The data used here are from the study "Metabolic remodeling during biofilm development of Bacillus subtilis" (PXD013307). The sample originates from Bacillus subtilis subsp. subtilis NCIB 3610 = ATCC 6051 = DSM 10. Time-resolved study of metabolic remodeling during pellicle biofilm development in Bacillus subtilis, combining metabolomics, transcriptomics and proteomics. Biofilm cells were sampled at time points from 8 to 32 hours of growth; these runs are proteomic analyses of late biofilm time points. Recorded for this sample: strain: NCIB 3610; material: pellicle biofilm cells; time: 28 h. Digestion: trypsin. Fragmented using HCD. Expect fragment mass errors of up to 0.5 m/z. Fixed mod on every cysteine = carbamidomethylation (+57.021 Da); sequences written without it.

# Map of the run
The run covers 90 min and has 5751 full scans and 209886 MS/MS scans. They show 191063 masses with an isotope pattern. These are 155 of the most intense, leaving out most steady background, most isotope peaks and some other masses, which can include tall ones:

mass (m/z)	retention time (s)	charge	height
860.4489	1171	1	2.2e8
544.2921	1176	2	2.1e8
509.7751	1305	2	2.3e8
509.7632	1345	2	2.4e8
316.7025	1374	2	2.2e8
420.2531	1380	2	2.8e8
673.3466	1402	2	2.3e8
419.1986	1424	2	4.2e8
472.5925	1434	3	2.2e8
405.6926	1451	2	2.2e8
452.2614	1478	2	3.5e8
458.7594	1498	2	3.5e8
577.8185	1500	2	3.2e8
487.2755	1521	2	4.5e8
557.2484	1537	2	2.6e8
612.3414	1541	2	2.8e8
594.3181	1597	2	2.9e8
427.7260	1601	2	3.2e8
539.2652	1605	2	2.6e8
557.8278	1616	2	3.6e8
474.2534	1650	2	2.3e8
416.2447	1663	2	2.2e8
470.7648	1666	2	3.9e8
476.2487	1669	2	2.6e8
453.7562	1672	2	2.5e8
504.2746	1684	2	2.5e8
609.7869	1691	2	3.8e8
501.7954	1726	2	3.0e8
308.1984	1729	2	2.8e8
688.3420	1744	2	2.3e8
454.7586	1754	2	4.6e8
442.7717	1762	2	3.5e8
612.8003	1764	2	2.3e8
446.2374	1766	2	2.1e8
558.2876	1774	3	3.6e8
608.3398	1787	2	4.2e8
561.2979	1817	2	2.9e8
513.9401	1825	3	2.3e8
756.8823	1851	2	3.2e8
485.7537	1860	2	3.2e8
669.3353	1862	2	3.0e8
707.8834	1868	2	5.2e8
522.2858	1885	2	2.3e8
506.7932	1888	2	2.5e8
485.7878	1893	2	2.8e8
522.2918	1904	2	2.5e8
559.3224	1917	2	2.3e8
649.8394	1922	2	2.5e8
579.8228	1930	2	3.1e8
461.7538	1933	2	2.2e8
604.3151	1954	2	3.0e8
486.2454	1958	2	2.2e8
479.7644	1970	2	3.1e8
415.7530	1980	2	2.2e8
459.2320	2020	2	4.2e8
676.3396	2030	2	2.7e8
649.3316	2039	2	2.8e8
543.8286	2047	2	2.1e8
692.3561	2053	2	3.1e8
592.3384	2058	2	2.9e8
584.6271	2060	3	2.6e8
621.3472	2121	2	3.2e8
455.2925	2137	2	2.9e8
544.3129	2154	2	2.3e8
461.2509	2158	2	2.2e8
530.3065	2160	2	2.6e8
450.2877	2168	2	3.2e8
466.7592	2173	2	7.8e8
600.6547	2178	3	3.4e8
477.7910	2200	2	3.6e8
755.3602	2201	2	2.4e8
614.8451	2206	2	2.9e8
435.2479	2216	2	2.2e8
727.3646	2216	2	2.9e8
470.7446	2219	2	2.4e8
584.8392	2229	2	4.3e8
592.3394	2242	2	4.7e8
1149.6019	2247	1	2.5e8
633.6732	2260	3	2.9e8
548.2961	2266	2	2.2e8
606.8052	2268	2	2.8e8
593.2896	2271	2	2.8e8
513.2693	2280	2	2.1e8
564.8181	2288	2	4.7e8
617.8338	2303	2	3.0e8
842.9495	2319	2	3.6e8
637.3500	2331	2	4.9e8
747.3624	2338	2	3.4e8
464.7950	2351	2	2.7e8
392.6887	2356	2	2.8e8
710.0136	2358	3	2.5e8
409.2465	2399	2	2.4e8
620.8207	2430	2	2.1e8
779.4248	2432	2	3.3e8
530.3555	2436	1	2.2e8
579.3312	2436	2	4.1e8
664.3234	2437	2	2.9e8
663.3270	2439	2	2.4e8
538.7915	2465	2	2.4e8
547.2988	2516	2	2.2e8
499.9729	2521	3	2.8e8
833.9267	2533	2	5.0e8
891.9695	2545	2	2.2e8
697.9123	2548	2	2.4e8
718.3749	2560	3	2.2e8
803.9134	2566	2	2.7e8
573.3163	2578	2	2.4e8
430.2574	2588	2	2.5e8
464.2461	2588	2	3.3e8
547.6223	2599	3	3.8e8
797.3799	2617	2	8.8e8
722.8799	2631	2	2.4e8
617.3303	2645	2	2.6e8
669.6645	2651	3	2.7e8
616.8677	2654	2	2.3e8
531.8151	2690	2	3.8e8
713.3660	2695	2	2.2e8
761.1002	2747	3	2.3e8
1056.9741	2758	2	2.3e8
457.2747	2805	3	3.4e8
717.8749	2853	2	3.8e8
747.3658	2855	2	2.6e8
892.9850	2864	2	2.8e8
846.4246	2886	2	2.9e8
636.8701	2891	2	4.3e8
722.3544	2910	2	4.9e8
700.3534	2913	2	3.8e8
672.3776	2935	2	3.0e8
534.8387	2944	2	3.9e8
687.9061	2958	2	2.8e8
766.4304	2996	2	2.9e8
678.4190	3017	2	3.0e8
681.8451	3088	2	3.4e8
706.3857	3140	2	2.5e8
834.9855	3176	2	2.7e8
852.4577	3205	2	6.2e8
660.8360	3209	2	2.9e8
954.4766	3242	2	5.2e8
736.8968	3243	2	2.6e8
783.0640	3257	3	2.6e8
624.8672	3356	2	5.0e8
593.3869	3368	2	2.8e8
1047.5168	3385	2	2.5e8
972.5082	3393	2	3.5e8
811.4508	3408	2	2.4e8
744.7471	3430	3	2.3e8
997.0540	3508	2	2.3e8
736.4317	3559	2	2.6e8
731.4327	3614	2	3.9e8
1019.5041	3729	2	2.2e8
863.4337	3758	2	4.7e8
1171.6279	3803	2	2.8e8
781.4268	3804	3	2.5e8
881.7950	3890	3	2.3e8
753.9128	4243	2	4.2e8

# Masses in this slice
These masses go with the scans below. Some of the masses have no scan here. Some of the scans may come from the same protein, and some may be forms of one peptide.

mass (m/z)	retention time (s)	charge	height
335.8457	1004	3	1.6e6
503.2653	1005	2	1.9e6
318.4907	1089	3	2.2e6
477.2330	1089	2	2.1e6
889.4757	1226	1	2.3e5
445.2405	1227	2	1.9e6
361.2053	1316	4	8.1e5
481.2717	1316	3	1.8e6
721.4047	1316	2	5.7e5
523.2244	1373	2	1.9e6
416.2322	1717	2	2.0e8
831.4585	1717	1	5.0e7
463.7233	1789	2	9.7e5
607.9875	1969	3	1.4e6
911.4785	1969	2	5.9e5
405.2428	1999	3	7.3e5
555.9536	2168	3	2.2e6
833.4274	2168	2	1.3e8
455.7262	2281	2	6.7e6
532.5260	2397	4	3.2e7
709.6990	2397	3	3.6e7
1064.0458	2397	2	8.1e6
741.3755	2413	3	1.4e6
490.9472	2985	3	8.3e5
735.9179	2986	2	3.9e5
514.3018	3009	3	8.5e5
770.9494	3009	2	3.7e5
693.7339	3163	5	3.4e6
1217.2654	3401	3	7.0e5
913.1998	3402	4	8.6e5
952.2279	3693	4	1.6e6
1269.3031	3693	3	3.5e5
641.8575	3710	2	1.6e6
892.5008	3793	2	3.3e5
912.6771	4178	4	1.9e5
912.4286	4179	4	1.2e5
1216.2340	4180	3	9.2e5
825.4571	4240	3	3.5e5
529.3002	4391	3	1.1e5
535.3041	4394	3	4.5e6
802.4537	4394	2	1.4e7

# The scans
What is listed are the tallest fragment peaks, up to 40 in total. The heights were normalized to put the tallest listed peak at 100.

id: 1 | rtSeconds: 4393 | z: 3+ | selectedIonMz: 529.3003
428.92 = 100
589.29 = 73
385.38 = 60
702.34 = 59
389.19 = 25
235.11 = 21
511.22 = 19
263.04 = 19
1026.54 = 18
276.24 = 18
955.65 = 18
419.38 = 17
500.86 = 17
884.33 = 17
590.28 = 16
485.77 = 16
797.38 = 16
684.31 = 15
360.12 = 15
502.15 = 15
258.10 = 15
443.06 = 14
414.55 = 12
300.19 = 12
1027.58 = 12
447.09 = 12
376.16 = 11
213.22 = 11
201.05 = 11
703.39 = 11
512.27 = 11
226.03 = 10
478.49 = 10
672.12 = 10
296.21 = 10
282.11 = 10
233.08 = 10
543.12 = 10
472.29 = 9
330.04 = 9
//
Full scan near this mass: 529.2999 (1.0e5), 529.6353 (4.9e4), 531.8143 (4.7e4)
Possible identities:
1. SPDFIAGT[-18.0106]LLSLLEK, 80%
2. anything else, 20%
Protein: Benzil reductase ((S)-benzoin forming) (yueD, O32099), if the peptide is right
Identified fragments:
m/z 276.24: y2
m/z 389.19: y3
m/z 502.15: y4
m/z 589.29: y5
m/z 702.34: y6
m/z 955.65: y9
m/z 478.49: y9++
m/z 1026.54: y10
m/z 300.19: b3
m/z 447.09: b4
m/z 884.33: b9
m/z 443.06: b9++
m/z 258.10: y2-H2O
m/z 684.31: y6-H2O
m/z 282.11: b3-H2O
m/z 428.92: b4-H2O
m/z 590.28: y5 iso1
m/z 703.39: y6 iso1
m/z 1027.58: y10 iso1

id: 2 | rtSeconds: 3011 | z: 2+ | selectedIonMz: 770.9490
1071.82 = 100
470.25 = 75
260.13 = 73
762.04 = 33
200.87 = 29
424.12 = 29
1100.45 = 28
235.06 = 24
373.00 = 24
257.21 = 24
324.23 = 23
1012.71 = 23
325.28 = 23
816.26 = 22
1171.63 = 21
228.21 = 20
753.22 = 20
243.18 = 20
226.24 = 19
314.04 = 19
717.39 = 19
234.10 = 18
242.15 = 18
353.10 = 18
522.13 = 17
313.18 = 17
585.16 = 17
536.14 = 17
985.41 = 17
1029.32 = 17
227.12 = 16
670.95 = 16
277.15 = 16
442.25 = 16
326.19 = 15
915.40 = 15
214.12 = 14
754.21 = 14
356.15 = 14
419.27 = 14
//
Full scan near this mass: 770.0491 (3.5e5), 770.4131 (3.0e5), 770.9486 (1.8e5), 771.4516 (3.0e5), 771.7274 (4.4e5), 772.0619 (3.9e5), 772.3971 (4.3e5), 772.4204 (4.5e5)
Possible identities:
1. SIINQMLRDPILK, 99%
Protein: Glutamyl-tRNA reductase (hemA, P16618)
Identified fragments:
m/z 260.13: y2
m/z 373.00: y3
m/z 470.25: y4
m/z 585.16: y5
m/z 985.41: y8
m/z 670.95: y11++
m/z 200.87: b2
m/z 314.04: b3
m/z 242.15: y2-H2O
m/z 356.15: y3-NH3
m/z 762.04: parent-H2O++

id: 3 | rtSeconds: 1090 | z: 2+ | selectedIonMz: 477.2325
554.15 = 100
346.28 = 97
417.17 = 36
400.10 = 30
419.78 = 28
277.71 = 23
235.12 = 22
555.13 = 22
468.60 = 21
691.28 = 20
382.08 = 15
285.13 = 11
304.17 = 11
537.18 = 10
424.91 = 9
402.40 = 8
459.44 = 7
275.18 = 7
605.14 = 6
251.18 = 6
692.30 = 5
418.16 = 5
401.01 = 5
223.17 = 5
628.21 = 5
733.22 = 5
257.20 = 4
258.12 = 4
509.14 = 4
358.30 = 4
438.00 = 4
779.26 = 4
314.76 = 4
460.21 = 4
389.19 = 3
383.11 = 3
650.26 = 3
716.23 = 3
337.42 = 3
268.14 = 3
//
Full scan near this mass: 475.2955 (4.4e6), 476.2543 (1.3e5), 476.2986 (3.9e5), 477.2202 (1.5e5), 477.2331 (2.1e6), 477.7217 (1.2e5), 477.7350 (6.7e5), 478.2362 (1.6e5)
Possible identities:
1. DFHHIER, 99%
Protein: Benzil reductase ((S)-benzoin forming) (yueD, O32099)
Identified fragments:
m/z 304.17: y2
m/z 417.17: y3
m/z 554.15: y4
m/z 277.71: y4++
m/z 691.28: y5
m/z 346.28: y5++
m/z 419.78: y6++
m/z 400.10: b3
m/z 537.18: b4
m/z 650.26: b5
m/z 779.26: b6
m/z 382.08: b3-H2O
m/z 235.12: a2
m/z 509.14: a4
m/z 401.01: b3 iso1
m/z 418.16: y3 iso1
m/z 555.13: y4 iso1
m/z 692.30: y5 iso1

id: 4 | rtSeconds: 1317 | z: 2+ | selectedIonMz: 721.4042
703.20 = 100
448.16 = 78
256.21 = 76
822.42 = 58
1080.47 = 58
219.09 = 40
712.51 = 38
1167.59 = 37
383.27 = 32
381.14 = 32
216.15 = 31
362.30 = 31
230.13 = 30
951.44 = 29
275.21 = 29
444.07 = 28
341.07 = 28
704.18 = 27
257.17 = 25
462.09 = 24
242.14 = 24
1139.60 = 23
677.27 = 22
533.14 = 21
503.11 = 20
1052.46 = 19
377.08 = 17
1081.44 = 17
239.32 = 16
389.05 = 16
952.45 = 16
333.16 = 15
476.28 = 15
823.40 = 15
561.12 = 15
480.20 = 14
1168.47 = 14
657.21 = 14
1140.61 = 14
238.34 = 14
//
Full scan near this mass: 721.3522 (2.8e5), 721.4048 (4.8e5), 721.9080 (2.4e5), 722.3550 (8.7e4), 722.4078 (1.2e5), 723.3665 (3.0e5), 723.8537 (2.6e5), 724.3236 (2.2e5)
Possible identities:
1. IIRPNIDEESKK, 98%
Protein: Small ribosomal subunit protein bS6 (rpsF, P21468)
Identified fragments:
m/z 275.21: y2
m/z 362.30: y3
m/z 383.27: b3
m/z 480.20: b4
m/z 822.42: b7
m/z 951.44: b8
m/z 476.28: b8++
m/z 1080.47: b9
m/z 1167.59: b10
m/z 1139.60: a10
m/z 712.51: parent-H2O++
m/z 823.40: b7 iso1
m/z 952.45: b8 iso1
m/z 1081.44: b9 iso1
m/z 1168.47: b10 iso1

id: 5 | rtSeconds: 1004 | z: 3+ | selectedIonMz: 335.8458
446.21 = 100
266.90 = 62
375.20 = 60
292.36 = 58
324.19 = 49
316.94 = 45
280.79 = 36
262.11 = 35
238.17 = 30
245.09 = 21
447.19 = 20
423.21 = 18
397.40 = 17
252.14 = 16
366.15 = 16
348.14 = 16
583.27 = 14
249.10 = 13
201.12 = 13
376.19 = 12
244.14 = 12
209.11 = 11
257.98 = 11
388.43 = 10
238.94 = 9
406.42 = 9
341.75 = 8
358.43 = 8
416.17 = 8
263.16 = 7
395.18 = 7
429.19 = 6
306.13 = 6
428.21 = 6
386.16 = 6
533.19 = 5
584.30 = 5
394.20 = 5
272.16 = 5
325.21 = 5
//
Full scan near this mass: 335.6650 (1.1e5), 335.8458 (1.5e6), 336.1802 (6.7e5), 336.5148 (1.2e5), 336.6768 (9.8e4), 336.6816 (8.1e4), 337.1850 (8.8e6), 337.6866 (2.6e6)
Possible identities:
1. GHEVHALSR, 99%
Protein: Benzil reductase ((S)-benzoin forming) (yueD, O32099)
Identified fragments:
m/z 262.11: y2
m/z 375.20: y3
m/z 446.21: y4
m/z 583.27: y5
m/z 292.36: y5++
m/z 341.75: y6++
m/z 406.42: y7++
m/z 316.94: y8+++
m/z 324.19: b3
m/z 423.21: b4
m/z 280.79: b5++
m/z 249.10: b7+++
m/z 416.17: b8++
m/z 244.14: y2-H2O
m/z 245.09: y2-NH3
m/z 428.21: y4-H2O
m/z 429.19: y4-NH3
m/z 306.13: b3-H2O
m/z 376.19: y3 iso1
m/z 447.19: y4 iso1
m/z 584.30: y5 iso1

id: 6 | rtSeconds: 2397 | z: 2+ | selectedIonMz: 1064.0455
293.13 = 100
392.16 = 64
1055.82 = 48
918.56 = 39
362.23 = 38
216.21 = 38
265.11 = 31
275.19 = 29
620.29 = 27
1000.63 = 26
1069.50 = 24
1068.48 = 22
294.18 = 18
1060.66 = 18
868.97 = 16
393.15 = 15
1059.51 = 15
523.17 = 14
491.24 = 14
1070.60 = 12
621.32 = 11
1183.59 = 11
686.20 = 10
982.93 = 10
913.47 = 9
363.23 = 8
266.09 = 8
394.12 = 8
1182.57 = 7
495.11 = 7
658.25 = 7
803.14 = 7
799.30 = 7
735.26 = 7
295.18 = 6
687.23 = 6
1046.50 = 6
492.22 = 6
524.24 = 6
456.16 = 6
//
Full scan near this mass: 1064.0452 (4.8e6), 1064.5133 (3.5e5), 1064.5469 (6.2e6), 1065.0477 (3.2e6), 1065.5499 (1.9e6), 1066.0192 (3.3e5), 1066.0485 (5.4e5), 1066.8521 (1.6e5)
Against scan 4, this peptide measures about 685.28 Da heavier. Recurring here: scan 4's y2 and y3. Moved by the same mass: that scan's b3 to 1068.48 (b8 here).
Possible identities:
1. YEVMYIIRPNIDEESKK, 99%
Protein: Small ribosomal subunit protein bS6 (rpsF, P21468)
Identified fragments:
m/z 275.19: y2
m/z 362.23: y3
m/z 491.24: y4
m/z 620.29: y5
m/z 735.26: y6
m/z 1059.51: y9
m/z 803.14: y13++
m/z 293.13: b2
m/z 392.16: b3
m/z 523.17: b4
m/z 686.20: b5
m/z 799.30: b6
m/z 1068.48: b8
m/z 265.11: a2
m/z 495.11: a4
m/z 658.25: a5
m/z 1055.82: parent-NH3++
m/z 363.23: y3 iso1
m/z 393.15: b3 iso1
m/z 492.22: y4 iso1
m/z 524.24: b4 iso1
m/z 621.32: y5 iso1

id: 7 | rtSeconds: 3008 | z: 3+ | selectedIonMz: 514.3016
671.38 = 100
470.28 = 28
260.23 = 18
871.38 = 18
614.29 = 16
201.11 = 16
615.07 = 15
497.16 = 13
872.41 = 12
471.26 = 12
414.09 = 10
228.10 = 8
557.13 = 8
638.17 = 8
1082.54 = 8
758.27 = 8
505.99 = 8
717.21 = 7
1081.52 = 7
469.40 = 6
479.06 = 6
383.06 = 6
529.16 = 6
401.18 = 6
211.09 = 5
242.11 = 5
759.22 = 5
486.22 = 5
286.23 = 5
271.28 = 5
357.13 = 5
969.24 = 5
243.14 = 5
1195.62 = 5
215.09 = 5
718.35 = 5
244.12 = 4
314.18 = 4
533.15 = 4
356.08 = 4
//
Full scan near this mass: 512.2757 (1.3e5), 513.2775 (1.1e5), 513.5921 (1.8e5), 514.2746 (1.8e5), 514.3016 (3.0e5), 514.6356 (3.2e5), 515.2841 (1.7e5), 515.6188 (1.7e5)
Same neutral mass as scan 2, in a different charge state and at about the same time. Recurring here: that scan's b2, b3, y2, y4 and y11++.
Possible identities:
1. SIINQMLRDPILK, 99%
Protein: Glutamyl-tRNA reductase (hemA, P16618)
Identified fragments:
m/z 260.23: y2
m/z 470.28: y4
m/z 557.13: y9++
m/z 614.29: y10++
m/z 671.38: y11++
m/z 201.11: b2
m/z 314.18: b3
m/z 479.06: b8++
m/z 286.23: a3
m/z 471.26: y4 iso1

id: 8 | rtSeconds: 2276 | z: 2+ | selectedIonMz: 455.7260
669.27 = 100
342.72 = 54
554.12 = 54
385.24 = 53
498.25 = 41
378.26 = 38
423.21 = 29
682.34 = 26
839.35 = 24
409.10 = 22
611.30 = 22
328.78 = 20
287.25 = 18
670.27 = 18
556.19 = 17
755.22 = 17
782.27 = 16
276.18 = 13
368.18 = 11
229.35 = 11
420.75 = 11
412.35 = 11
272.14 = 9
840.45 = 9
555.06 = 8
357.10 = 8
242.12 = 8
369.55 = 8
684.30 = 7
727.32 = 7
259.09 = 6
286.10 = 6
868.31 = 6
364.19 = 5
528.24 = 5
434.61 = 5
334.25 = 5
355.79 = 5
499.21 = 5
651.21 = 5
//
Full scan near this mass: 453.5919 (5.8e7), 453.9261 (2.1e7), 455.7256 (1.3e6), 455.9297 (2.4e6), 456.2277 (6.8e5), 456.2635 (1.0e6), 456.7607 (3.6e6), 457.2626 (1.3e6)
Possible identities:
1. AGLDMFTR, 50%
2. AGIDMFTR, 50%
These differ only by I and L, which have the same mass.
Protein: Benzil reductase ((S)-benzoin forming) (yueD, O32099)
Identified fragments (best match):
m/z 276.18: y2
m/z 423.21: y3
m/z 554.12: y4
m/z 669.27: y5
m/z 782.27: y6
m/z 839.35: y7
m/z 242.12: b3
m/z 357.10: b4
m/z 259.09: y2-NH3
m/z 651.21: y5-H2O
m/z 555.06: y4 iso1
m/z 670.27: y5 iso1
m/z 840.45: y7 iso1

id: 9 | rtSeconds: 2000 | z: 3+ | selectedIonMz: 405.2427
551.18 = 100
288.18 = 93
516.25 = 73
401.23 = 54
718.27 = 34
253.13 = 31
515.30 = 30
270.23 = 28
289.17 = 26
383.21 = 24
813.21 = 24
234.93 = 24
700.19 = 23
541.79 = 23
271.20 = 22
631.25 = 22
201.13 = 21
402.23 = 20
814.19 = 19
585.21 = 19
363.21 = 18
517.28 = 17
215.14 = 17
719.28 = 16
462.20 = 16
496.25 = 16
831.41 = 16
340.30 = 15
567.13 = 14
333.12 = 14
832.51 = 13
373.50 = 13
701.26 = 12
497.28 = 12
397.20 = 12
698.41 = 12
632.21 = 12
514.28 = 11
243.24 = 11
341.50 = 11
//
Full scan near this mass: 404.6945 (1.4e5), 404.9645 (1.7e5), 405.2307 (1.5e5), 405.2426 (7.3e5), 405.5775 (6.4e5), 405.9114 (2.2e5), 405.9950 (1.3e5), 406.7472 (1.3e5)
Possible identities:
1. LAK[+70.0419]ISDDIIR, 90%
Protein: Small ribosomal subunit protein bS6 (rpsF, P21468)
Identified fragments:
m/z 288.18: y2
m/z 401.23: y3
m/z 201.13: y3++
m/z 516.25: y4
m/z 631.25: y5
m/z 718.27: y6
m/z 831.41: y7
m/z 515.30: y8++
m/z 551.18: y9++
m/z 383.21: b3
m/z 496.25: b4
m/z 698.41: b6
m/z 402.23: y3 iso1
m/z 517.28: y4 iso1
m/z 632.21: y5 iso1
m/z 719.28: y6 iso1

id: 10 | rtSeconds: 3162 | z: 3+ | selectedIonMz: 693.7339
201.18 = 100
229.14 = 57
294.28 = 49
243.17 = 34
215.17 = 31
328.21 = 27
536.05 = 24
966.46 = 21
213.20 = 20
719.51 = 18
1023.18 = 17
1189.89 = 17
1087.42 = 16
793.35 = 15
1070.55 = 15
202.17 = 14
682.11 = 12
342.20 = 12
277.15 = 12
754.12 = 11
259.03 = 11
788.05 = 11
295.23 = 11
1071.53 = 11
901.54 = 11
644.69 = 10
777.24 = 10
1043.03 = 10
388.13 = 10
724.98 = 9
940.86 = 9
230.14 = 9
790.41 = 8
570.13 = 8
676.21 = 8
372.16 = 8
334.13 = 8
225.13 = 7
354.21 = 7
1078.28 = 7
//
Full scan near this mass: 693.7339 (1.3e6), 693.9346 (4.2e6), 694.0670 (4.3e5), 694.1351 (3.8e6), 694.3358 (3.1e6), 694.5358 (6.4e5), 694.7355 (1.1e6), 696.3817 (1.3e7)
Possible identities: no reliable match

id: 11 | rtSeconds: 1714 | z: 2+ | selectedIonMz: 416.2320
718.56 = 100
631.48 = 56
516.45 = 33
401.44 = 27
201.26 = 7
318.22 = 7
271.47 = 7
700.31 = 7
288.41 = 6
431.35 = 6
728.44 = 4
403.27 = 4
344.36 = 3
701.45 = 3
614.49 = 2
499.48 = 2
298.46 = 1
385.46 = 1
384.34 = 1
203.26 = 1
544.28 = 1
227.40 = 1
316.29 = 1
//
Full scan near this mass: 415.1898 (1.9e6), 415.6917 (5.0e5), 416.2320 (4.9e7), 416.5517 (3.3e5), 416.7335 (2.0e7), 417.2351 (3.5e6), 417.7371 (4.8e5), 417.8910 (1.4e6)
Compared with scan 9, this peptide measures about 382.26 Da lighter. Shared peaks include that scan's y3, y4, y5 and y6. Moved by the same mass: that scan's b6 to 316.29 (b3 here).
Possible identities:
1. ISDDIIR, 99%
Protein: Small ribosomal subunit protein bS6 (rpsF, P21468)
Identified fragments:
m/z 401.44: y3
m/z 516.45: y4
m/z 631.48: y5
m/z 718.56: y6
m/z 201.26: b2
m/z 316.29: b3
m/z 431.35: b4
m/z 614.49: y5-NH3
m/z 403.27: a4

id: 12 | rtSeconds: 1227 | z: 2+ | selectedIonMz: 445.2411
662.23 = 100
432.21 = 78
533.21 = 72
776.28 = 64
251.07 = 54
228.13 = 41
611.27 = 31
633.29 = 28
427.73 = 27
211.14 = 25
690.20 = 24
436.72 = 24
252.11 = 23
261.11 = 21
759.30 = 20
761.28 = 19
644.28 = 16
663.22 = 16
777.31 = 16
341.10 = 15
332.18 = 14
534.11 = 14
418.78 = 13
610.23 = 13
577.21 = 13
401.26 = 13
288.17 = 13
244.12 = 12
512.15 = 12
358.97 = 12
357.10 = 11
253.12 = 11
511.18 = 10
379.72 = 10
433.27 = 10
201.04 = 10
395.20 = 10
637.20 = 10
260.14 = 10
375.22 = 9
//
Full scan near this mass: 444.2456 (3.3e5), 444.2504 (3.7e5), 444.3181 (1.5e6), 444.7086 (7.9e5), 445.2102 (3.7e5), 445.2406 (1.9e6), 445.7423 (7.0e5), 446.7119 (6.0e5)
Possible identities:
1. LNETGSLR, 99%
Protein: Benzil reductase ((S)-benzoin forming) (yueD, O32099)
Identified fragments:
m/z 288.17: y2
m/z 375.22: y3
m/z 432.21: y4
m/z 533.21: y5
m/z 662.23: y6
m/z 776.28: y7
m/z 228.13: b2
m/z 357.10: b3
m/z 644.28: y6-H2O
m/z 759.30: y7-NH3
m/z 433.27: y4 iso1
m/z 534.11: y5 iso1
m/z 663.22: y6 iso1
m/z 777.31: y7 iso1

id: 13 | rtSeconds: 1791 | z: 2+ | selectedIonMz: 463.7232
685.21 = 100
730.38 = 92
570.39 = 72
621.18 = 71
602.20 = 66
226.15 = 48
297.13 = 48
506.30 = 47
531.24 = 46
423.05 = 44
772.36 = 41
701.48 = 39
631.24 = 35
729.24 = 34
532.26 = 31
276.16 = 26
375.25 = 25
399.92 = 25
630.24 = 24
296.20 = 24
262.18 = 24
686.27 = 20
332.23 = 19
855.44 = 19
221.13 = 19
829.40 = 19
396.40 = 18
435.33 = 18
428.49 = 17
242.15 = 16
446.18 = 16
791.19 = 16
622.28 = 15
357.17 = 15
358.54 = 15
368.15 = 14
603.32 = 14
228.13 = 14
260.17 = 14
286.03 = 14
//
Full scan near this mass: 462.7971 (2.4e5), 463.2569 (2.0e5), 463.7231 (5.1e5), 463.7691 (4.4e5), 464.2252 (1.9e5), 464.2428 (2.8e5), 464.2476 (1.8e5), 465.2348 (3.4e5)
Possible identities:
1. AGLDM[+15.9949]FTR, 50%
2. AGIDM[+15.9949]FTR, 50%
These differ only by I and L, which have the same mass.
Protein: Benzil reductase ((S)-benzoin forming) (yueD, O32099)
Identified fragments (best match):
m/z 276.16: y2
m/z 423.05: y3
m/z 570.39: y4
m/z 685.21: y5
m/z 399.92: y6++
m/z 855.44: y7
m/z 428.49: y7++
m/z 242.15: b3
m/z 357.17: b4
m/z 686.27: y5 iso1

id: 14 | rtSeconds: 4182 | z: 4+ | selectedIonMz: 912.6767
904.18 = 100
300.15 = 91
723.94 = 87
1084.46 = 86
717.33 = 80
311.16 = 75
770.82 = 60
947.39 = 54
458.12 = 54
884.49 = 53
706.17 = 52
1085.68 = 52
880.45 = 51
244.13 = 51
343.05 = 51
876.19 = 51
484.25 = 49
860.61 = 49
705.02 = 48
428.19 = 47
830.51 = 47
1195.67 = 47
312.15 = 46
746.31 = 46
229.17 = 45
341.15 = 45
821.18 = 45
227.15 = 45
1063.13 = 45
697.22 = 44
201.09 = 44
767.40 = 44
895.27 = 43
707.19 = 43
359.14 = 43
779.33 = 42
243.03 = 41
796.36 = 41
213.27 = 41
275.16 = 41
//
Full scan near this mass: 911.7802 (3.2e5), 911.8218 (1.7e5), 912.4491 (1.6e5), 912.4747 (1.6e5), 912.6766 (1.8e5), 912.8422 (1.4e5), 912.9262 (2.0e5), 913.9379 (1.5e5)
Possible identities:
1. TFGFEQEDEELPVNMISFSPGVMDTEMQAVIR selected as M+1, 55%
2. anything else, 45%
Protein: Benzil reductase ((S)-benzoin forming) (yueD, O32099), if the peptide is right
Identified fragments:
m/z 458.12: y4
m/z 717.33: y6
m/z 947.39: y8
m/z 723.94: y13++
m/z 884.49: y16++

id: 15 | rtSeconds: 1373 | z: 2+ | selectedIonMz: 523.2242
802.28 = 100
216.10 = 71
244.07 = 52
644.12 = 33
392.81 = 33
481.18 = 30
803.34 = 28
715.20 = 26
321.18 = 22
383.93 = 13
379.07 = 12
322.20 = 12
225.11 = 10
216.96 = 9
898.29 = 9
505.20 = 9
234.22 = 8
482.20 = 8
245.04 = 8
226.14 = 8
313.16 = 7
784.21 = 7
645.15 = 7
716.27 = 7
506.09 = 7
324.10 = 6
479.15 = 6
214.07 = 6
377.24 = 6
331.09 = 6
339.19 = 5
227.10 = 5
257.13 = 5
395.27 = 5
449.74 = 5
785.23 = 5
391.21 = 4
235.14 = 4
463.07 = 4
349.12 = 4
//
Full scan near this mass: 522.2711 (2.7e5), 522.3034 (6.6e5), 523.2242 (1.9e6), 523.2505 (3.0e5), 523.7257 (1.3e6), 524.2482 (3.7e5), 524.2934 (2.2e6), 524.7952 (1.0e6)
Possible identities:
1. GWSAYCSSK, 99%
Protein: Benzil reductase ((S)-benzoin forming) (yueD, O32099)
Identified fragments:
m/z 234.22: y2
m/z 321.18: y3
m/z 481.18: y4
m/z 644.12: y5
m/z 715.20: y6
m/z 802.28: y7
m/z 244.07: b2
m/z 331.09: b3
m/z 463.07: y4-H2O
m/z 392.81: y7-H2O++
m/z 313.16: b3-H2O
m/z 216.10: a2
m/z 482.20: y4 iso1
m/z 645.15: y5 iso1
m/z 716.27: y6 iso1
m/z 803.34: y7 iso1

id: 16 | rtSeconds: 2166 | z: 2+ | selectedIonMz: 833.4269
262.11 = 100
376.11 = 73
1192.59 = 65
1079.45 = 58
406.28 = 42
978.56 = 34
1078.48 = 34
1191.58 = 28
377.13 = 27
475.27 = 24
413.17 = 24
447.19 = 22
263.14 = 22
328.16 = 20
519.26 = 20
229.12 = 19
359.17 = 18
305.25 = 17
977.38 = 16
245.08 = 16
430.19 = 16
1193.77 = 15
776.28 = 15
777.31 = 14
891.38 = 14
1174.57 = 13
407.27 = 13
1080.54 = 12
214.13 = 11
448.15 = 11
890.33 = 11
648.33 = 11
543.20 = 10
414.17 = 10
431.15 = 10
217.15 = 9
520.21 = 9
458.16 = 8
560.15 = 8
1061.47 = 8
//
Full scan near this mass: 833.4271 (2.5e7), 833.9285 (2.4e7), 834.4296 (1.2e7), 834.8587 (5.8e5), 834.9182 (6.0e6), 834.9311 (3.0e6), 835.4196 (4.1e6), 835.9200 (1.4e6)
Possible identities:
1. FNNVLTSNGAEITGTK, 99%
Protein: Small ribosomal subunit protein bS6 (rpsF, P21468)
Identified fragments:
m/z 305.25: y3
m/z 406.28: y4
m/z 519.26: y5
m/z 648.33: y6
m/z 977.38: y10
m/z 1078.48: y11
m/z 1191.58: y12
m/z 262.11: b2
m/z 376.11: b3
m/z 475.27: b4
m/z 1061.47: y11-NH3
m/z 1174.57: y12-NH3
m/z 245.08: b2-NH3
m/z 359.17: b3-NH3
m/z 458.16: b4-NH3
m/z 447.19: a4
m/z 560.15: a5
m/z 776.28: b7 or y8
m/z 890.33: y9 or b8
m/z 377.13: b3 iso1
m/z 407.27: y4 iso1
m/z 520.21: y5 iso1

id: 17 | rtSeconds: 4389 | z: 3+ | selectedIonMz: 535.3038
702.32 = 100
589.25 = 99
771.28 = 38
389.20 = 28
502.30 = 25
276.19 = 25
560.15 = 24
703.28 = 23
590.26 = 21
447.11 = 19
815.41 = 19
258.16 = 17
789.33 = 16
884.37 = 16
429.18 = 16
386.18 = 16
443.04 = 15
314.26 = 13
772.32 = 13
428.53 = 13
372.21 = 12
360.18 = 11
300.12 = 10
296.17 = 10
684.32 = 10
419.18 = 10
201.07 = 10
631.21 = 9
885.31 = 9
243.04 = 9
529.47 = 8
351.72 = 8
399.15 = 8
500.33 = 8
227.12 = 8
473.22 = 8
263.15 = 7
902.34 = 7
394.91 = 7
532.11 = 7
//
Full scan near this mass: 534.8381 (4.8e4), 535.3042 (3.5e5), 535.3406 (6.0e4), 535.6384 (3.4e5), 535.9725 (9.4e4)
Possible identities:
1. SPDFIAGTLLSLLEK, 99%
Protein: Benzil reductase ((S)-benzoin forming) (yueD, O32099)
Identified fragments:
m/z 276.19: y2
m/z 389.20: y3
m/z 502.30: y4
m/z 589.25: y5
m/z 702.32: y6
m/z 351.72: y6++
m/z 815.41: y7
m/z 300.12: b3
m/z 447.11: b4
m/z 560.15: b5
m/z 631.21: b6
m/z 789.33: b8
m/z 902.34: b9
m/z 258.16: y2-H2O
m/z 372.21: y3-NH3
m/z 684.32: y6-H2O
m/z 429.18: b4-H2O
m/z 771.28: b8-H2O
m/z 386.18: b8-H2O++
m/z 884.37: b9-H2O
m/z 419.18: a4
m/z 532.11: a5
m/z 529.47: parent-H2O+++
m/z 590.26: y5 iso1
m/z 703.28: y6 iso1
m/z 772.32: b8-H2O iso1
m/z 885.31: b9-H2O iso1

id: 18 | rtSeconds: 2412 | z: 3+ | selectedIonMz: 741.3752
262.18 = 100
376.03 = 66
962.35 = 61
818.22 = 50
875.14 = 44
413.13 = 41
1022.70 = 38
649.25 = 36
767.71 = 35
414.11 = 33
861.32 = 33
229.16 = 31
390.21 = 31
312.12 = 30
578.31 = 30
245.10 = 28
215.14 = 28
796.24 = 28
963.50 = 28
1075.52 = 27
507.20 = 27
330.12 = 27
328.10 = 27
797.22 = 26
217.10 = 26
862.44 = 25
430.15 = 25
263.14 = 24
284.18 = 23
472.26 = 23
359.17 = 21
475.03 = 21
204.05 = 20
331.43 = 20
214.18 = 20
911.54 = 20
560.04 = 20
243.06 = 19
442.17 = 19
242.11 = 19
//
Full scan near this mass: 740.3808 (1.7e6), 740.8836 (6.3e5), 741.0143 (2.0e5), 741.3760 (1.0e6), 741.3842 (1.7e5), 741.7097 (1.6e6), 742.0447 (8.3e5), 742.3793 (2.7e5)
Against scan 16, this peptide measures about 556.26 Da heavier. The peaks in common include scan 16's b2, b3 and b4. Shifted by that mass: that scan's y3 to 861.32 (y7 here), y4 to 962.35 (y8 here), y5 to 1075.52 (y9 here).
Possible identities:
1. FNNVLTSNGAEITGTK[+70.0419]DWGK, 65%
2. anything else, 35%
Protein: Small ribosomal subunit protein bS6 (rpsF, P21468), if the peptide is right
Identified fragments:
m/z 204.05: y2
m/z 390.21: y3
m/z 861.32: y7
m/z 962.35: y8
m/z 1075.52: y9
m/z 767.71: y14++
m/z 818.22: y15++
m/z 262.18: b2
m/z 376.03: b3
m/z 475.03: b4
m/z 245.10: b2-NH3
m/z 963.50: y8 iso1

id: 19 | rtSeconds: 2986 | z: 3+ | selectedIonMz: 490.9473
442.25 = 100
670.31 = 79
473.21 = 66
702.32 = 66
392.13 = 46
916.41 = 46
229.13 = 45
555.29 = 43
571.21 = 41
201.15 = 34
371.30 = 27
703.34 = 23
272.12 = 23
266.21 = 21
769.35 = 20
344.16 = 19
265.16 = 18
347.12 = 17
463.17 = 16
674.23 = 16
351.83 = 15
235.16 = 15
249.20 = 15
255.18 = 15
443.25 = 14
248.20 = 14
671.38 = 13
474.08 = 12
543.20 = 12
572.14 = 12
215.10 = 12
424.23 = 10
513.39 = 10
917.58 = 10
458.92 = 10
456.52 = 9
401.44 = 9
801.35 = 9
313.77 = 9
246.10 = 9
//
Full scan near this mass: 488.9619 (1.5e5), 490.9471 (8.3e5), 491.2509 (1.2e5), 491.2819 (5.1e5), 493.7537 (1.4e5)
Possible identities:
1. GRPLFMVDIAVPR, 99%
Protein: Glutamyl-tRNA reductase (hemA, P16618)
Identified fragments:
m/z 272.12: y2
m/z 371.30: y3
m/z 442.25: y4
m/z 555.29: y5
m/z 670.31: y6
m/z 769.35: y7
m/z 424.23: b4
m/z 571.21: b5
m/z 702.32: b6
m/z 351.83: b6++
m/z 801.35: b7
m/z 401.44: b7++
m/z 916.41: b8
m/z 458.92: b8++
m/z 392.13: b7-H2O++
m/z 443.25: y4 iso1
m/z 572.14: b5 iso1
m/z 671.38: y6 iso1
m/z 703.34: b6 iso1
m/z 917.58: b8 iso1

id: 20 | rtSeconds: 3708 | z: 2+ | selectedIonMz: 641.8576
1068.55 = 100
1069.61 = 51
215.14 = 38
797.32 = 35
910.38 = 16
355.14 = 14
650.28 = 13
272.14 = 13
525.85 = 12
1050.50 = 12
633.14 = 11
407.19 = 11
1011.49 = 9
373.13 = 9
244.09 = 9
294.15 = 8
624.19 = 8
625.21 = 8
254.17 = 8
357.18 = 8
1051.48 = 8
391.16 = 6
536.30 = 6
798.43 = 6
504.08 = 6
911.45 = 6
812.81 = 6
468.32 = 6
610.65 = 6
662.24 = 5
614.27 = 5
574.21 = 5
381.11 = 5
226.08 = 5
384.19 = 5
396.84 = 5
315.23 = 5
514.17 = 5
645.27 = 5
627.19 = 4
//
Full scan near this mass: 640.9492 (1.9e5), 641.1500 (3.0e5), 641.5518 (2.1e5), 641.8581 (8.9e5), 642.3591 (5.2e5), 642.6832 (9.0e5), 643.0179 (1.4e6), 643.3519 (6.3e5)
Possible identities:
1. TIGTIFNELFK, 99%
Protein: Glutamyl-tRNA reductase (hemA, P16618)
Identified fragments:
m/z 294.15: y2
m/z 407.19: y3
m/z 536.30: y4
m/z 650.28: y5
m/z 797.32: y6
m/z 910.38: y7
m/z 1011.49: y8
m/z 1068.55: y9
m/z 215.14: b2
m/z 272.14: b3
m/z 373.13: b4
m/z 1050.50: y9-H2O
m/z 525.85: y9-H2O++
m/z 254.17: b3-H2O
m/z 355.14: b4-H2O
m/z 468.32: b5-H2O
m/z 244.09: a3
m/z 798.43: y6 iso1
m/z 911.45: y7 iso1
m/z 1069.61: y9 iso1

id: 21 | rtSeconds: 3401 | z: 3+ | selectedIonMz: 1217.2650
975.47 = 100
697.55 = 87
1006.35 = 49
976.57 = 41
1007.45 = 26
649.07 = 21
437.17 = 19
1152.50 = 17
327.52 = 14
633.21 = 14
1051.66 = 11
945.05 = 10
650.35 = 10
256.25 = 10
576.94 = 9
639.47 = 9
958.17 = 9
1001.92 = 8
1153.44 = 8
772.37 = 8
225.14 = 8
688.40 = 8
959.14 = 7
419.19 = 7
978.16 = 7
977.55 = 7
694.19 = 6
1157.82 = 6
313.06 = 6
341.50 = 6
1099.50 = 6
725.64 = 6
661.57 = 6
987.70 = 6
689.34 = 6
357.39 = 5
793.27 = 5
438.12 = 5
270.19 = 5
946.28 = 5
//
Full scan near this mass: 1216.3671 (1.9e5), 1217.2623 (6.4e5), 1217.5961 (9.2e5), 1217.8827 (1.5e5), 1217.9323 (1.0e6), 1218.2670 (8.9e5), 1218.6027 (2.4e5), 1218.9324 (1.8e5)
Possible identities:
1. RLAYEINDFRDGFYQIVNVQSDAAAVQEFDR, 90%
Protein: Small ribosomal subunit protein bS6 (rpsF, P21468)
Identified fragments:
m/z 437.17: y3
m/z 694.19: y5
m/z 793.27: y6
m/z 1006.35: y9
m/z 270.19: b2
m/z 633.21: b5
m/z 975.47: b8
m/z 697.55: b11++
m/z 945.05: b15++
m/z 1001.92: b16++
m/z 1157.82: b19++
m/z 772.37: b19+++
m/z 419.19: y3-H2O
m/z 313.06: a3
m/z 438.12: y3 iso1
m/z 976.57: b8 iso1
m/z 1007.45: y9 iso1

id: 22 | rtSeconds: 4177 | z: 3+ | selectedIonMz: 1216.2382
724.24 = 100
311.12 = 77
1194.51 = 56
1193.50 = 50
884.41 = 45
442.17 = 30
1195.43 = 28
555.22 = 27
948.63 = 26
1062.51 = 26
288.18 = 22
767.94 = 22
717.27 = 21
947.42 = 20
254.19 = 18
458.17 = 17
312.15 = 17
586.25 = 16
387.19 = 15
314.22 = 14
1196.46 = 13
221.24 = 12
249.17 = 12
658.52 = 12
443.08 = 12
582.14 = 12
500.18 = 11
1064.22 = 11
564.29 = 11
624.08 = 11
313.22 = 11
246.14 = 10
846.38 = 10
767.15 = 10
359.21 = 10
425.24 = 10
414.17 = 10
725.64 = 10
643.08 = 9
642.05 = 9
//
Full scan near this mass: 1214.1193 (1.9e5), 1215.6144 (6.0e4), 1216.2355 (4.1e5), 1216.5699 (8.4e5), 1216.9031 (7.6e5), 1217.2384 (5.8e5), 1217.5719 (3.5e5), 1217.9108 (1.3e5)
Possible identities:
1. TFGFEQEDEELPVNMISFSPGVMDTEMQAVIR, 90%
Protein: Benzil reductase ((S)-benzoin forming) (yueD, O32099)
Identified fragments:
m/z 288.18: y2
m/z 387.19: y3
m/z 458.17: y4
m/z 586.25: y5
m/z 717.27: y6
m/z 359.21: y6++
m/z 846.38: y7
m/z 947.42: y8
m/z 1062.51: y9
m/z 1193.50: y10
m/z 724.24: y13++
m/z 884.41: y16++
m/z 249.17: b2
m/z 582.14: b5
m/z 564.29: b5-H2O
m/z 1194.51: b10-H2O
m/z 425.24: a4
m/z 1195.43: b10-H2O iso1

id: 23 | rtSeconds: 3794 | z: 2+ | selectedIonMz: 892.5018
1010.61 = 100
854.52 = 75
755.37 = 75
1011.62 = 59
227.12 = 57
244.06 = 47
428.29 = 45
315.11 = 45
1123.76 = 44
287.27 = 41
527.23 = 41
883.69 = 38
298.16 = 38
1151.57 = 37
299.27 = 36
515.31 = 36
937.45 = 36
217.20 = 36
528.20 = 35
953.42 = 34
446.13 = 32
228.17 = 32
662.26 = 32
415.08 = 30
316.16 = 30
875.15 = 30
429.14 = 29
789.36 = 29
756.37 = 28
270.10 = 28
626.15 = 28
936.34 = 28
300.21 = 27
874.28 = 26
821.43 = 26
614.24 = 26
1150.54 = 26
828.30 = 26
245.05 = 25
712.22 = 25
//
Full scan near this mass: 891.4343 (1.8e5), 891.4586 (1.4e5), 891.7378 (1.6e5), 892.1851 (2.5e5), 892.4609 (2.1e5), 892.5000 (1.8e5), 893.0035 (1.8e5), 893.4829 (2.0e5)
Possible identities:
1. QWMNTLGVVPVISALR, 99%
Protein: Glutamyl-tRNA reductase (hemA, P16618)
Identified fragments:
m/z 755.37: y7
m/z 854.52: y8
m/z 953.42: y9
m/z 1010.61: y10
m/z 1123.76: y11
m/z 828.30: y15++
m/z 315.11: b2
m/z 446.13: b3
m/z 270.10: y2-H2O
m/z 298.16: b2-NH3
m/z 883.69: parent-H2O++
m/z 1011.62: y10 iso1

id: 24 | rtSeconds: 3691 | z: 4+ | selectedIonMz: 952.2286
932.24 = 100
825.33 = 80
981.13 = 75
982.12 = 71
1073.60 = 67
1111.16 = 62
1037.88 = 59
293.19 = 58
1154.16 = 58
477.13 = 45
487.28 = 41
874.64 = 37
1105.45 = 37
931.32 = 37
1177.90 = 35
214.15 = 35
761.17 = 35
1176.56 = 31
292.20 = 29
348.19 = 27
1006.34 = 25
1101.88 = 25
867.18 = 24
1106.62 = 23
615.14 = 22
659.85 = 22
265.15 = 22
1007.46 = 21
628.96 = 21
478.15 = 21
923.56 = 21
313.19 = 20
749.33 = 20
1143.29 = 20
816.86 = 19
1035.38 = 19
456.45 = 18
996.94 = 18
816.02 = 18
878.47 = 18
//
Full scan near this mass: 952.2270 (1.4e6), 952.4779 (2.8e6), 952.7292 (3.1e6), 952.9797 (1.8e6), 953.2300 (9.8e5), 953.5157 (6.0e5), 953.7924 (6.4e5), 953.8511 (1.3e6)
Possible identities:
1. LAYEINDFRDGFYQIVNVQSDAAAVQEFDRLAK, 99%
Protein: Small ribosomal subunit protein bS6 (rpsF, P21468)
Identified fragments:
m/z 487.28: y4
m/z 749.33: y6
m/z 878.47: y7
m/z 1006.34: y8
m/z 1105.45: y9
m/z 1176.56: y10
m/z 659.85: y12++
m/z 874.64: y16++
m/z 931.32: y17++
m/z 981.13: y18++
m/z 1037.88: y19++
m/z 1101.88: y20++
m/z 348.19: b3
m/z 477.13: b4
m/z 867.18: b14++
m/z 923.56: b15++
m/z 1143.29: b19++
m/z 313.19: y3-H2O
m/z 1106.62: y9 iso1

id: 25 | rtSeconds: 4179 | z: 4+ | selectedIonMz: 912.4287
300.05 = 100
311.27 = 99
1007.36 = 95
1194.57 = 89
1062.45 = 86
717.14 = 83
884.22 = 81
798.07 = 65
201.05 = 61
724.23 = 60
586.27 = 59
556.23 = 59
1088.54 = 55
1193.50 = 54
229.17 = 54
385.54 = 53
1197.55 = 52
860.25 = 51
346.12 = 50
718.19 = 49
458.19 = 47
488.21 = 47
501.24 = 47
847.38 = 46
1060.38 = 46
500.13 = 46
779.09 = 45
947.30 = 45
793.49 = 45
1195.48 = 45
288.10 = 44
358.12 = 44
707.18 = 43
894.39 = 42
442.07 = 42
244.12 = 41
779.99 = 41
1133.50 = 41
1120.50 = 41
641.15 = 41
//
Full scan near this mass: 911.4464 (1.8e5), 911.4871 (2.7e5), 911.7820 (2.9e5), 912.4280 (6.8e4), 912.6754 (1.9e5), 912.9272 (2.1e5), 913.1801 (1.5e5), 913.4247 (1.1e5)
Same neutral mass as scan 22, in a different charge state and at about the same time. Recurring here: that scan's y2, y4, y5, y8, y9, y10 and y16++.
Possible identities:
1. TFGFEQEDEELPVNMISFSPGVMDTEMQAVIR, 90%
Protein: Benzil reductase ((S)-benzoin forming) (yueD, O32099)
Identified fragments:
m/z 288.10: y2
m/z 458.19: y4
m/z 586.27: y5
m/z 947.30: y8
m/z 1062.45: y9
m/z 1193.50: y10
m/z 884.22: y16++

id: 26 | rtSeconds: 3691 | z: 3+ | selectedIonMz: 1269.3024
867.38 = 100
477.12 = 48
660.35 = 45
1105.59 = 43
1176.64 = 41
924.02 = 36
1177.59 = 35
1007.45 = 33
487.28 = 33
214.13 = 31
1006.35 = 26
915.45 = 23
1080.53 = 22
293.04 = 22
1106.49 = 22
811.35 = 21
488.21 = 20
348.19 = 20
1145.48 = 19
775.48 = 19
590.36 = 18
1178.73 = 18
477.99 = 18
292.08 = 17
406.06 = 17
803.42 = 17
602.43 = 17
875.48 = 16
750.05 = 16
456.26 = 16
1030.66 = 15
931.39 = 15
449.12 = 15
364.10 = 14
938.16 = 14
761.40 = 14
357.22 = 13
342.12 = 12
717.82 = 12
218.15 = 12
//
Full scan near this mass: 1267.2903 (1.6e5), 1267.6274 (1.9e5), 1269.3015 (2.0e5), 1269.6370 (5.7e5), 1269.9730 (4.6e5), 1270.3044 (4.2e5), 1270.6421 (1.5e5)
The same neutral mass as scan 24, at another charge and at about the same time. Shared peaks include scan 24's b3, b4, b14++, y4, y9, y10, y12++ and y17++.
Possible identities:
1. LAYEINDFRDGFYQIVNVQSDAAAVQEFDRLAK, 90%
Protein: Small ribosomal subunit protein bS6 (rpsF, P21468)
Identified fragments:
m/z 218.15: y2
m/z 487.28: y4
m/z 602.43: y5
m/z 1105.59: y9
m/z 1176.64: y10
m/z 660.35: y12++
m/z 931.39: y17++
m/z 348.19: b3
m/z 477.12: b4
m/z 590.36: b5
m/z 867.38: b14++
m/z 477.99: b4 iso1
m/z 1106.49: y9 iso1
m/z 1177.59: y10 iso1

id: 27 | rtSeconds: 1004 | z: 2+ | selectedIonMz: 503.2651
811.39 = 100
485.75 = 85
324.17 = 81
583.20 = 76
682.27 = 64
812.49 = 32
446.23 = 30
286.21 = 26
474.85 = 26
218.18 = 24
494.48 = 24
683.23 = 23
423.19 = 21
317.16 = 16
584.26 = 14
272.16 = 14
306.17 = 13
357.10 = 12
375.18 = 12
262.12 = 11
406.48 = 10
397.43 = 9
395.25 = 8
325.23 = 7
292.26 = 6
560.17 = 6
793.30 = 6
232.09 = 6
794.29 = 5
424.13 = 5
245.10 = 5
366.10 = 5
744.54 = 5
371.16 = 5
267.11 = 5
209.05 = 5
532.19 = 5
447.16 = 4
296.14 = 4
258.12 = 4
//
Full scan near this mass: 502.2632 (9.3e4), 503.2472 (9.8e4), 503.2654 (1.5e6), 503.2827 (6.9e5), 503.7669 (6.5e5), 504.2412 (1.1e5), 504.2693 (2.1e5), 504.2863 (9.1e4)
Same neutral mass as scan 5, in a different charge state and at about the same time. Shared peaks include that scan's b3, b4, y2, y3, y4, y5, y5++ and y7++.
Possible identities:
1. GHEVHALSR, 99%
Protein: Benzil reductase ((S)-benzoin forming) (yueD, O32099)
Identified fragments:
m/z 262.12: y2
m/z 375.18: y3
m/z 446.23: y4
m/z 583.20: y5
m/z 292.26: y5++
m/z 682.27: y6
m/z 811.39: y7
m/z 406.48: y7++
m/z 474.85: y8++
m/z 324.17: b3
m/z 423.19: b4
m/z 560.17: b5
m/z 245.10: y2-NH3
m/z 357.10: y3-H2O
m/z 793.30: y7-H2O
m/z 306.17: b3-H2O
m/z 296.14: a3
m/z 532.19: a5
m/z 494.48: parent-H2O++
m/z 424.13: b4 iso1
m/z 447.16: y4 iso1
m/z 584.26: y5 iso1
m/z 683.23: y6 iso1
m/z 812.49: y7 iso1

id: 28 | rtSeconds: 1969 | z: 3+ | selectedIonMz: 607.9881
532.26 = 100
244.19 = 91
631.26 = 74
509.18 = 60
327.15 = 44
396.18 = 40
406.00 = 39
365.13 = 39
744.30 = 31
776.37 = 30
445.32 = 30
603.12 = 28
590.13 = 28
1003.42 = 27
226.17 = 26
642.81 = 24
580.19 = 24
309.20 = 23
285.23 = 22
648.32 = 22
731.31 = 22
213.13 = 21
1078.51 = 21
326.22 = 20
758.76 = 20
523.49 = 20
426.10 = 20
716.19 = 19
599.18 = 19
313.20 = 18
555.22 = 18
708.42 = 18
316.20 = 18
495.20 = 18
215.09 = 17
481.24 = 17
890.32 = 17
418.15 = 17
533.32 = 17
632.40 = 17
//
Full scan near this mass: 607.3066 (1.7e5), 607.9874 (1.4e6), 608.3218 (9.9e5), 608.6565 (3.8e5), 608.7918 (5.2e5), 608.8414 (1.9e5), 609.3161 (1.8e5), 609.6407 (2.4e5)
Against scan 16, the neutral mass is about 156.10 Da heavier. Recurring here: that scan's y4, y6 and y11. Shifted by that mass: that scan's b2 to 418.15 (b3 here), b3 to 532.26 (b4 here), b4 to 631.26 (b5 here).
Possible identities:
1. RFNNVLTSNGAEITGTK, 99%
Protein: Small ribosomal subunit protein bS6 (rpsF, P21468)
Identified fragments:
m/z 406.00: y4
m/z 648.32: y6
m/z 776.37: y8
m/z 890.32: y9
m/z 1078.51: y11
m/z 418.15: b3
m/z 532.26: b4
m/z 631.26: b5
m/z 316.20: b5++
m/z 744.30: b6
m/z 533.32: b4 iso1
m/z 632.40: b5 iso1

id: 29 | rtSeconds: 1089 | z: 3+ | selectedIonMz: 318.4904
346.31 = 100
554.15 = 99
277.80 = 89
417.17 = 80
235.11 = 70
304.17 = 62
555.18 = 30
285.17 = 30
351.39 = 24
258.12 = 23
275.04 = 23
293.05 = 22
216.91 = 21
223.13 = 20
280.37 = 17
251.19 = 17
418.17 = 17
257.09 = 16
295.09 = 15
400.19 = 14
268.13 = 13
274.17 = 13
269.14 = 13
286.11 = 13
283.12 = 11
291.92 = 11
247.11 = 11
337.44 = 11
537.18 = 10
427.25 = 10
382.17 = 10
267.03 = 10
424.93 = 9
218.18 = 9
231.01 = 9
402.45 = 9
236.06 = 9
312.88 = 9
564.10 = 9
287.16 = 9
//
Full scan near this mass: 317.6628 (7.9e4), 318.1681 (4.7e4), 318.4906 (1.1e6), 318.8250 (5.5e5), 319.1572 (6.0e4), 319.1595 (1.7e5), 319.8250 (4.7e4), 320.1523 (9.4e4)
The same neutral mass as scan 3, in a different charge state and at about the same time. Recurring here: scan 3's b4, y2, y3, y4, y4++ and y5++.
Possible identities:
1. DFHHIER, 95%
Protein: Benzil reductase ((S)-benzoin forming) (yueD, O32099)
Identified fragments:
m/z 304.17: y2
m/z 417.17: y3
m/z 554.15: y4
m/z 277.80: y4++
m/z 346.31: y5++
m/z 537.18: b4
m/z 235.11: a2
m/z 400.19: b3 or y3-NH3
m/z 418.17: y3 iso1
m/z 555.18: y4 iso1

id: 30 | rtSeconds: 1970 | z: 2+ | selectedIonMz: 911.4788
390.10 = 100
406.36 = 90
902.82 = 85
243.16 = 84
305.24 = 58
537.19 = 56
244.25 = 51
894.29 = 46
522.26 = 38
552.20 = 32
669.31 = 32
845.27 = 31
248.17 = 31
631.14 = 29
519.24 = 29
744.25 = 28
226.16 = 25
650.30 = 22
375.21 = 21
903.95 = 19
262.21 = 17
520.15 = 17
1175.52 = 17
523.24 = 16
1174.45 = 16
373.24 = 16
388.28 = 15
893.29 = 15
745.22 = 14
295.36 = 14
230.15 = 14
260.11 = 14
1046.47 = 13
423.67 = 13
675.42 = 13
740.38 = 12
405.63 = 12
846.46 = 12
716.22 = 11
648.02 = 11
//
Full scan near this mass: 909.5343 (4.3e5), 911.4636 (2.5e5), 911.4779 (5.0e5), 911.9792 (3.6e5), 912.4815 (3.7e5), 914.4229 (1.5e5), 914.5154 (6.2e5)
Same neutral mass as scan 28, in a different charge state and at about the same time. Recurring here: scan 28's b5, b6, y4 and y6.
Possible identities:
1. RFNNVLTSNGAEITGTK, 99%
Protein: Small ribosomal subunit protein bS6 (rpsF, P21468)
Identified fragments:
m/z 248.17: y2
m/z 305.24: y3
m/z 406.36: y4
m/z 519.24: y5
m/z 648.02: y6
m/z 631.14: b5
m/z 744.25: b6
m/z 845.27: b7
m/z 1046.47: b9
m/z 552.20: b10++
m/z 1174.45: b11
m/z 230.15: y2-H2O
m/z 390.10: a3
m/z 716.22: a6
m/z 745.22: b6 iso1
m/z 846.46: b7 iso1

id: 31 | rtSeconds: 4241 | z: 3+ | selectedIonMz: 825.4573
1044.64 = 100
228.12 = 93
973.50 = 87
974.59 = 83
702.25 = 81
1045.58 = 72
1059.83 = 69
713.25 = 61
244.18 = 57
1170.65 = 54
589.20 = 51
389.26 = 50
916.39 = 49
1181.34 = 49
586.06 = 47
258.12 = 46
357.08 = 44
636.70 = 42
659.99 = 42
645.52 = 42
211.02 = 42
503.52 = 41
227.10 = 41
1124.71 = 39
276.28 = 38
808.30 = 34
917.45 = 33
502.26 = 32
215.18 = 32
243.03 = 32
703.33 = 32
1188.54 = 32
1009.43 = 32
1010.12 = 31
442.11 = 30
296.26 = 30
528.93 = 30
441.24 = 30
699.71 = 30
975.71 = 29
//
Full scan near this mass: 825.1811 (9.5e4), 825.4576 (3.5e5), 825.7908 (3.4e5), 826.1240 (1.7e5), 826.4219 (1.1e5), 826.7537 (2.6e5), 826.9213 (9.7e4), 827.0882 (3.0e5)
Against scan 17, the neutral mass is about 870.46 Da heavier. Recurring here: scan 17's y2, y3, y4, y5 and y6. Moved by the same mass: that scan's b3 to 1170.65 (b11 here).
Possible identities:
1. LNETGSLRSPDFIAGTLLSLLEK, 99%
Protein: Benzil reductase ((S)-benzoin forming) (yueD, O32099)
Identified fragments:
m/z 276.28: y2
m/z 389.26: y3
m/z 502.26: y4
m/z 589.20: y5
m/z 702.25: y6
m/z 916.39: y8
m/z 973.50: y9
m/z 1044.64: y10
m/z 1009.43: y19++
m/z 1059.83: y20++
m/z 1181.34: y22++
m/z 228.12: b2
m/z 357.08: b3
m/z 1170.65: b11
m/z 586.06: b11++
m/z 441.24: b4-NH3
m/z 703.33: y6 iso1
m/z 917.45: y8 iso1
m/z 1045.58: y10 iso1

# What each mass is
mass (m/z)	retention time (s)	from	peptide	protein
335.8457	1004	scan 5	GHEVHALSR	yueD
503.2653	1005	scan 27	GHEVHALSR	yueD
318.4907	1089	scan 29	DFHHIER	yueD
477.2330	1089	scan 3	DFHHIER	yueD
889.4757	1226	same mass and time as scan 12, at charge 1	LNETGSLR	yueD
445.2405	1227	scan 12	LNETGSLR	yueD
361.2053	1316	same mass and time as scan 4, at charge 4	IIRPNIDEESKK	rpsF
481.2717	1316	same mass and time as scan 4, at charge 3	IIRPNIDEESKK	rpsF
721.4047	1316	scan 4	IIRPNIDEESKK	rpsF
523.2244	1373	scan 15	GWSAYCSSK	yueD
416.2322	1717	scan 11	ISDDIIR	rpsF
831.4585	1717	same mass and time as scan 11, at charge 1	ISDDIIR	rpsF
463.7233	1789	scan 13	AGLDM[+15.9949]FTR (I or L uncertain)	yueD
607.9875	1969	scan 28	RFNNVLTSNGAEITGTK	rpsF
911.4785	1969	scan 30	RFNNVLTSNGAEITGTK	rpsF
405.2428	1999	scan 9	LAK[+70.0419]ISDDIIR	rpsF
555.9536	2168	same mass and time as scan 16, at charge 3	FNNVLTSNGAEITGTK	rpsF
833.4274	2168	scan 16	FNNVLTSNGAEITGTK	rpsF
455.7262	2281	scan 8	AGLDMFTR (I or L uncertain)	yueD
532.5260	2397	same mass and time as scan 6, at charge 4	YEVMYIIRPNIDEESKK	rpsF
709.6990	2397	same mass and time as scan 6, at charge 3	YEVMYIIRPNIDEESKK	rpsF
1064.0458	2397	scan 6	YEVMYIIRPNIDEESKK	rpsF
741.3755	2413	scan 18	FNNVLTSNGAEITGTK[+70.0419]DWGK (uncertain)	rpsF, if the peptide is right
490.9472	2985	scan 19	GRPLFMVDIAVPR	hemA
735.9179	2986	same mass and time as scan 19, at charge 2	GRPLFMVDIAVPR	hemA
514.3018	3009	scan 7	SIINQMLRDPILK	hemA
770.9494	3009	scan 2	SIINQMLRDPILK	hemA
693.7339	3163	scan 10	unassigned	-
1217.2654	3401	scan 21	RLAYEINDFRDGFYQIVNVQSDAAAVQEFDR	rpsF
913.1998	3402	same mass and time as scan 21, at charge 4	RLAYEINDFRDGFYQIVNVQSDAAAVQEFDR	rpsF
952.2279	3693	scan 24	LAYEINDFRDGFYQIVNVQSDAAAVQEFDRLAK	rpsF
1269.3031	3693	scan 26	LAYEINDFRDGFYQIVNVQSDAAAVQEFDRLAK	rpsF
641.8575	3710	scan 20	TIGTIFNELFK	hemA
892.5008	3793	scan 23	QWMNTLGVVPVISALR	hemA
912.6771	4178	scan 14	TFGFEQEDEELPVNMISFSPGVMDTEMQAVIR selected as M+1 (uncertain)	yueD, if the peptide is right
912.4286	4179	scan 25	TFGFEQEDEELPVNMISFSPGVMDTEMQAVIR	yueD
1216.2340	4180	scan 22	TFGFEQEDEELPVNMISFSPGVMDTEMQAVIR	yueD
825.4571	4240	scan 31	LNETGSLRSPDFIAGTLLSLLEK	yueD
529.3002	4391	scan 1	SPDFIAGT[-18.0106]LLSLLEK (uncertain)	yueD, if the peptide is right
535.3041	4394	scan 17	SPDFIAGTLLSLLEK	yueD
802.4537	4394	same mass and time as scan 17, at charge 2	SPDFIAGTLLSLLEK	yueD

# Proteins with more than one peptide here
- Scans 2, 7, 19, 20 and 23: 4 peptides of Glutamyl-tRNA reductase (hemA, P16618). These scans cover residues 133-143, 271-283, 334-349 and 384-396 of its 455 residues.
- Scans 3, 5, 8, 12, 13, 15, 17, 22, 25, 27, 29 and 31: 8 peptides of Benzil reductase ((S)-benzoin forming) (yueD, O32099). These scans cover residues 25-33, 143-191, 197-203 and 207-229 of its 243 residues. Scans 1 and 14 may belong here too.
- Scans 4, 6, 9, 11, 16, 21, 24, 26, 28 and 30: 8 peptides of Small ribosomal subunit protein bS6 (rpsF, P21468). These scans cover residues 4-20, 25-41 and 47-87 of its 95 residues. Scan 18 may belong here too.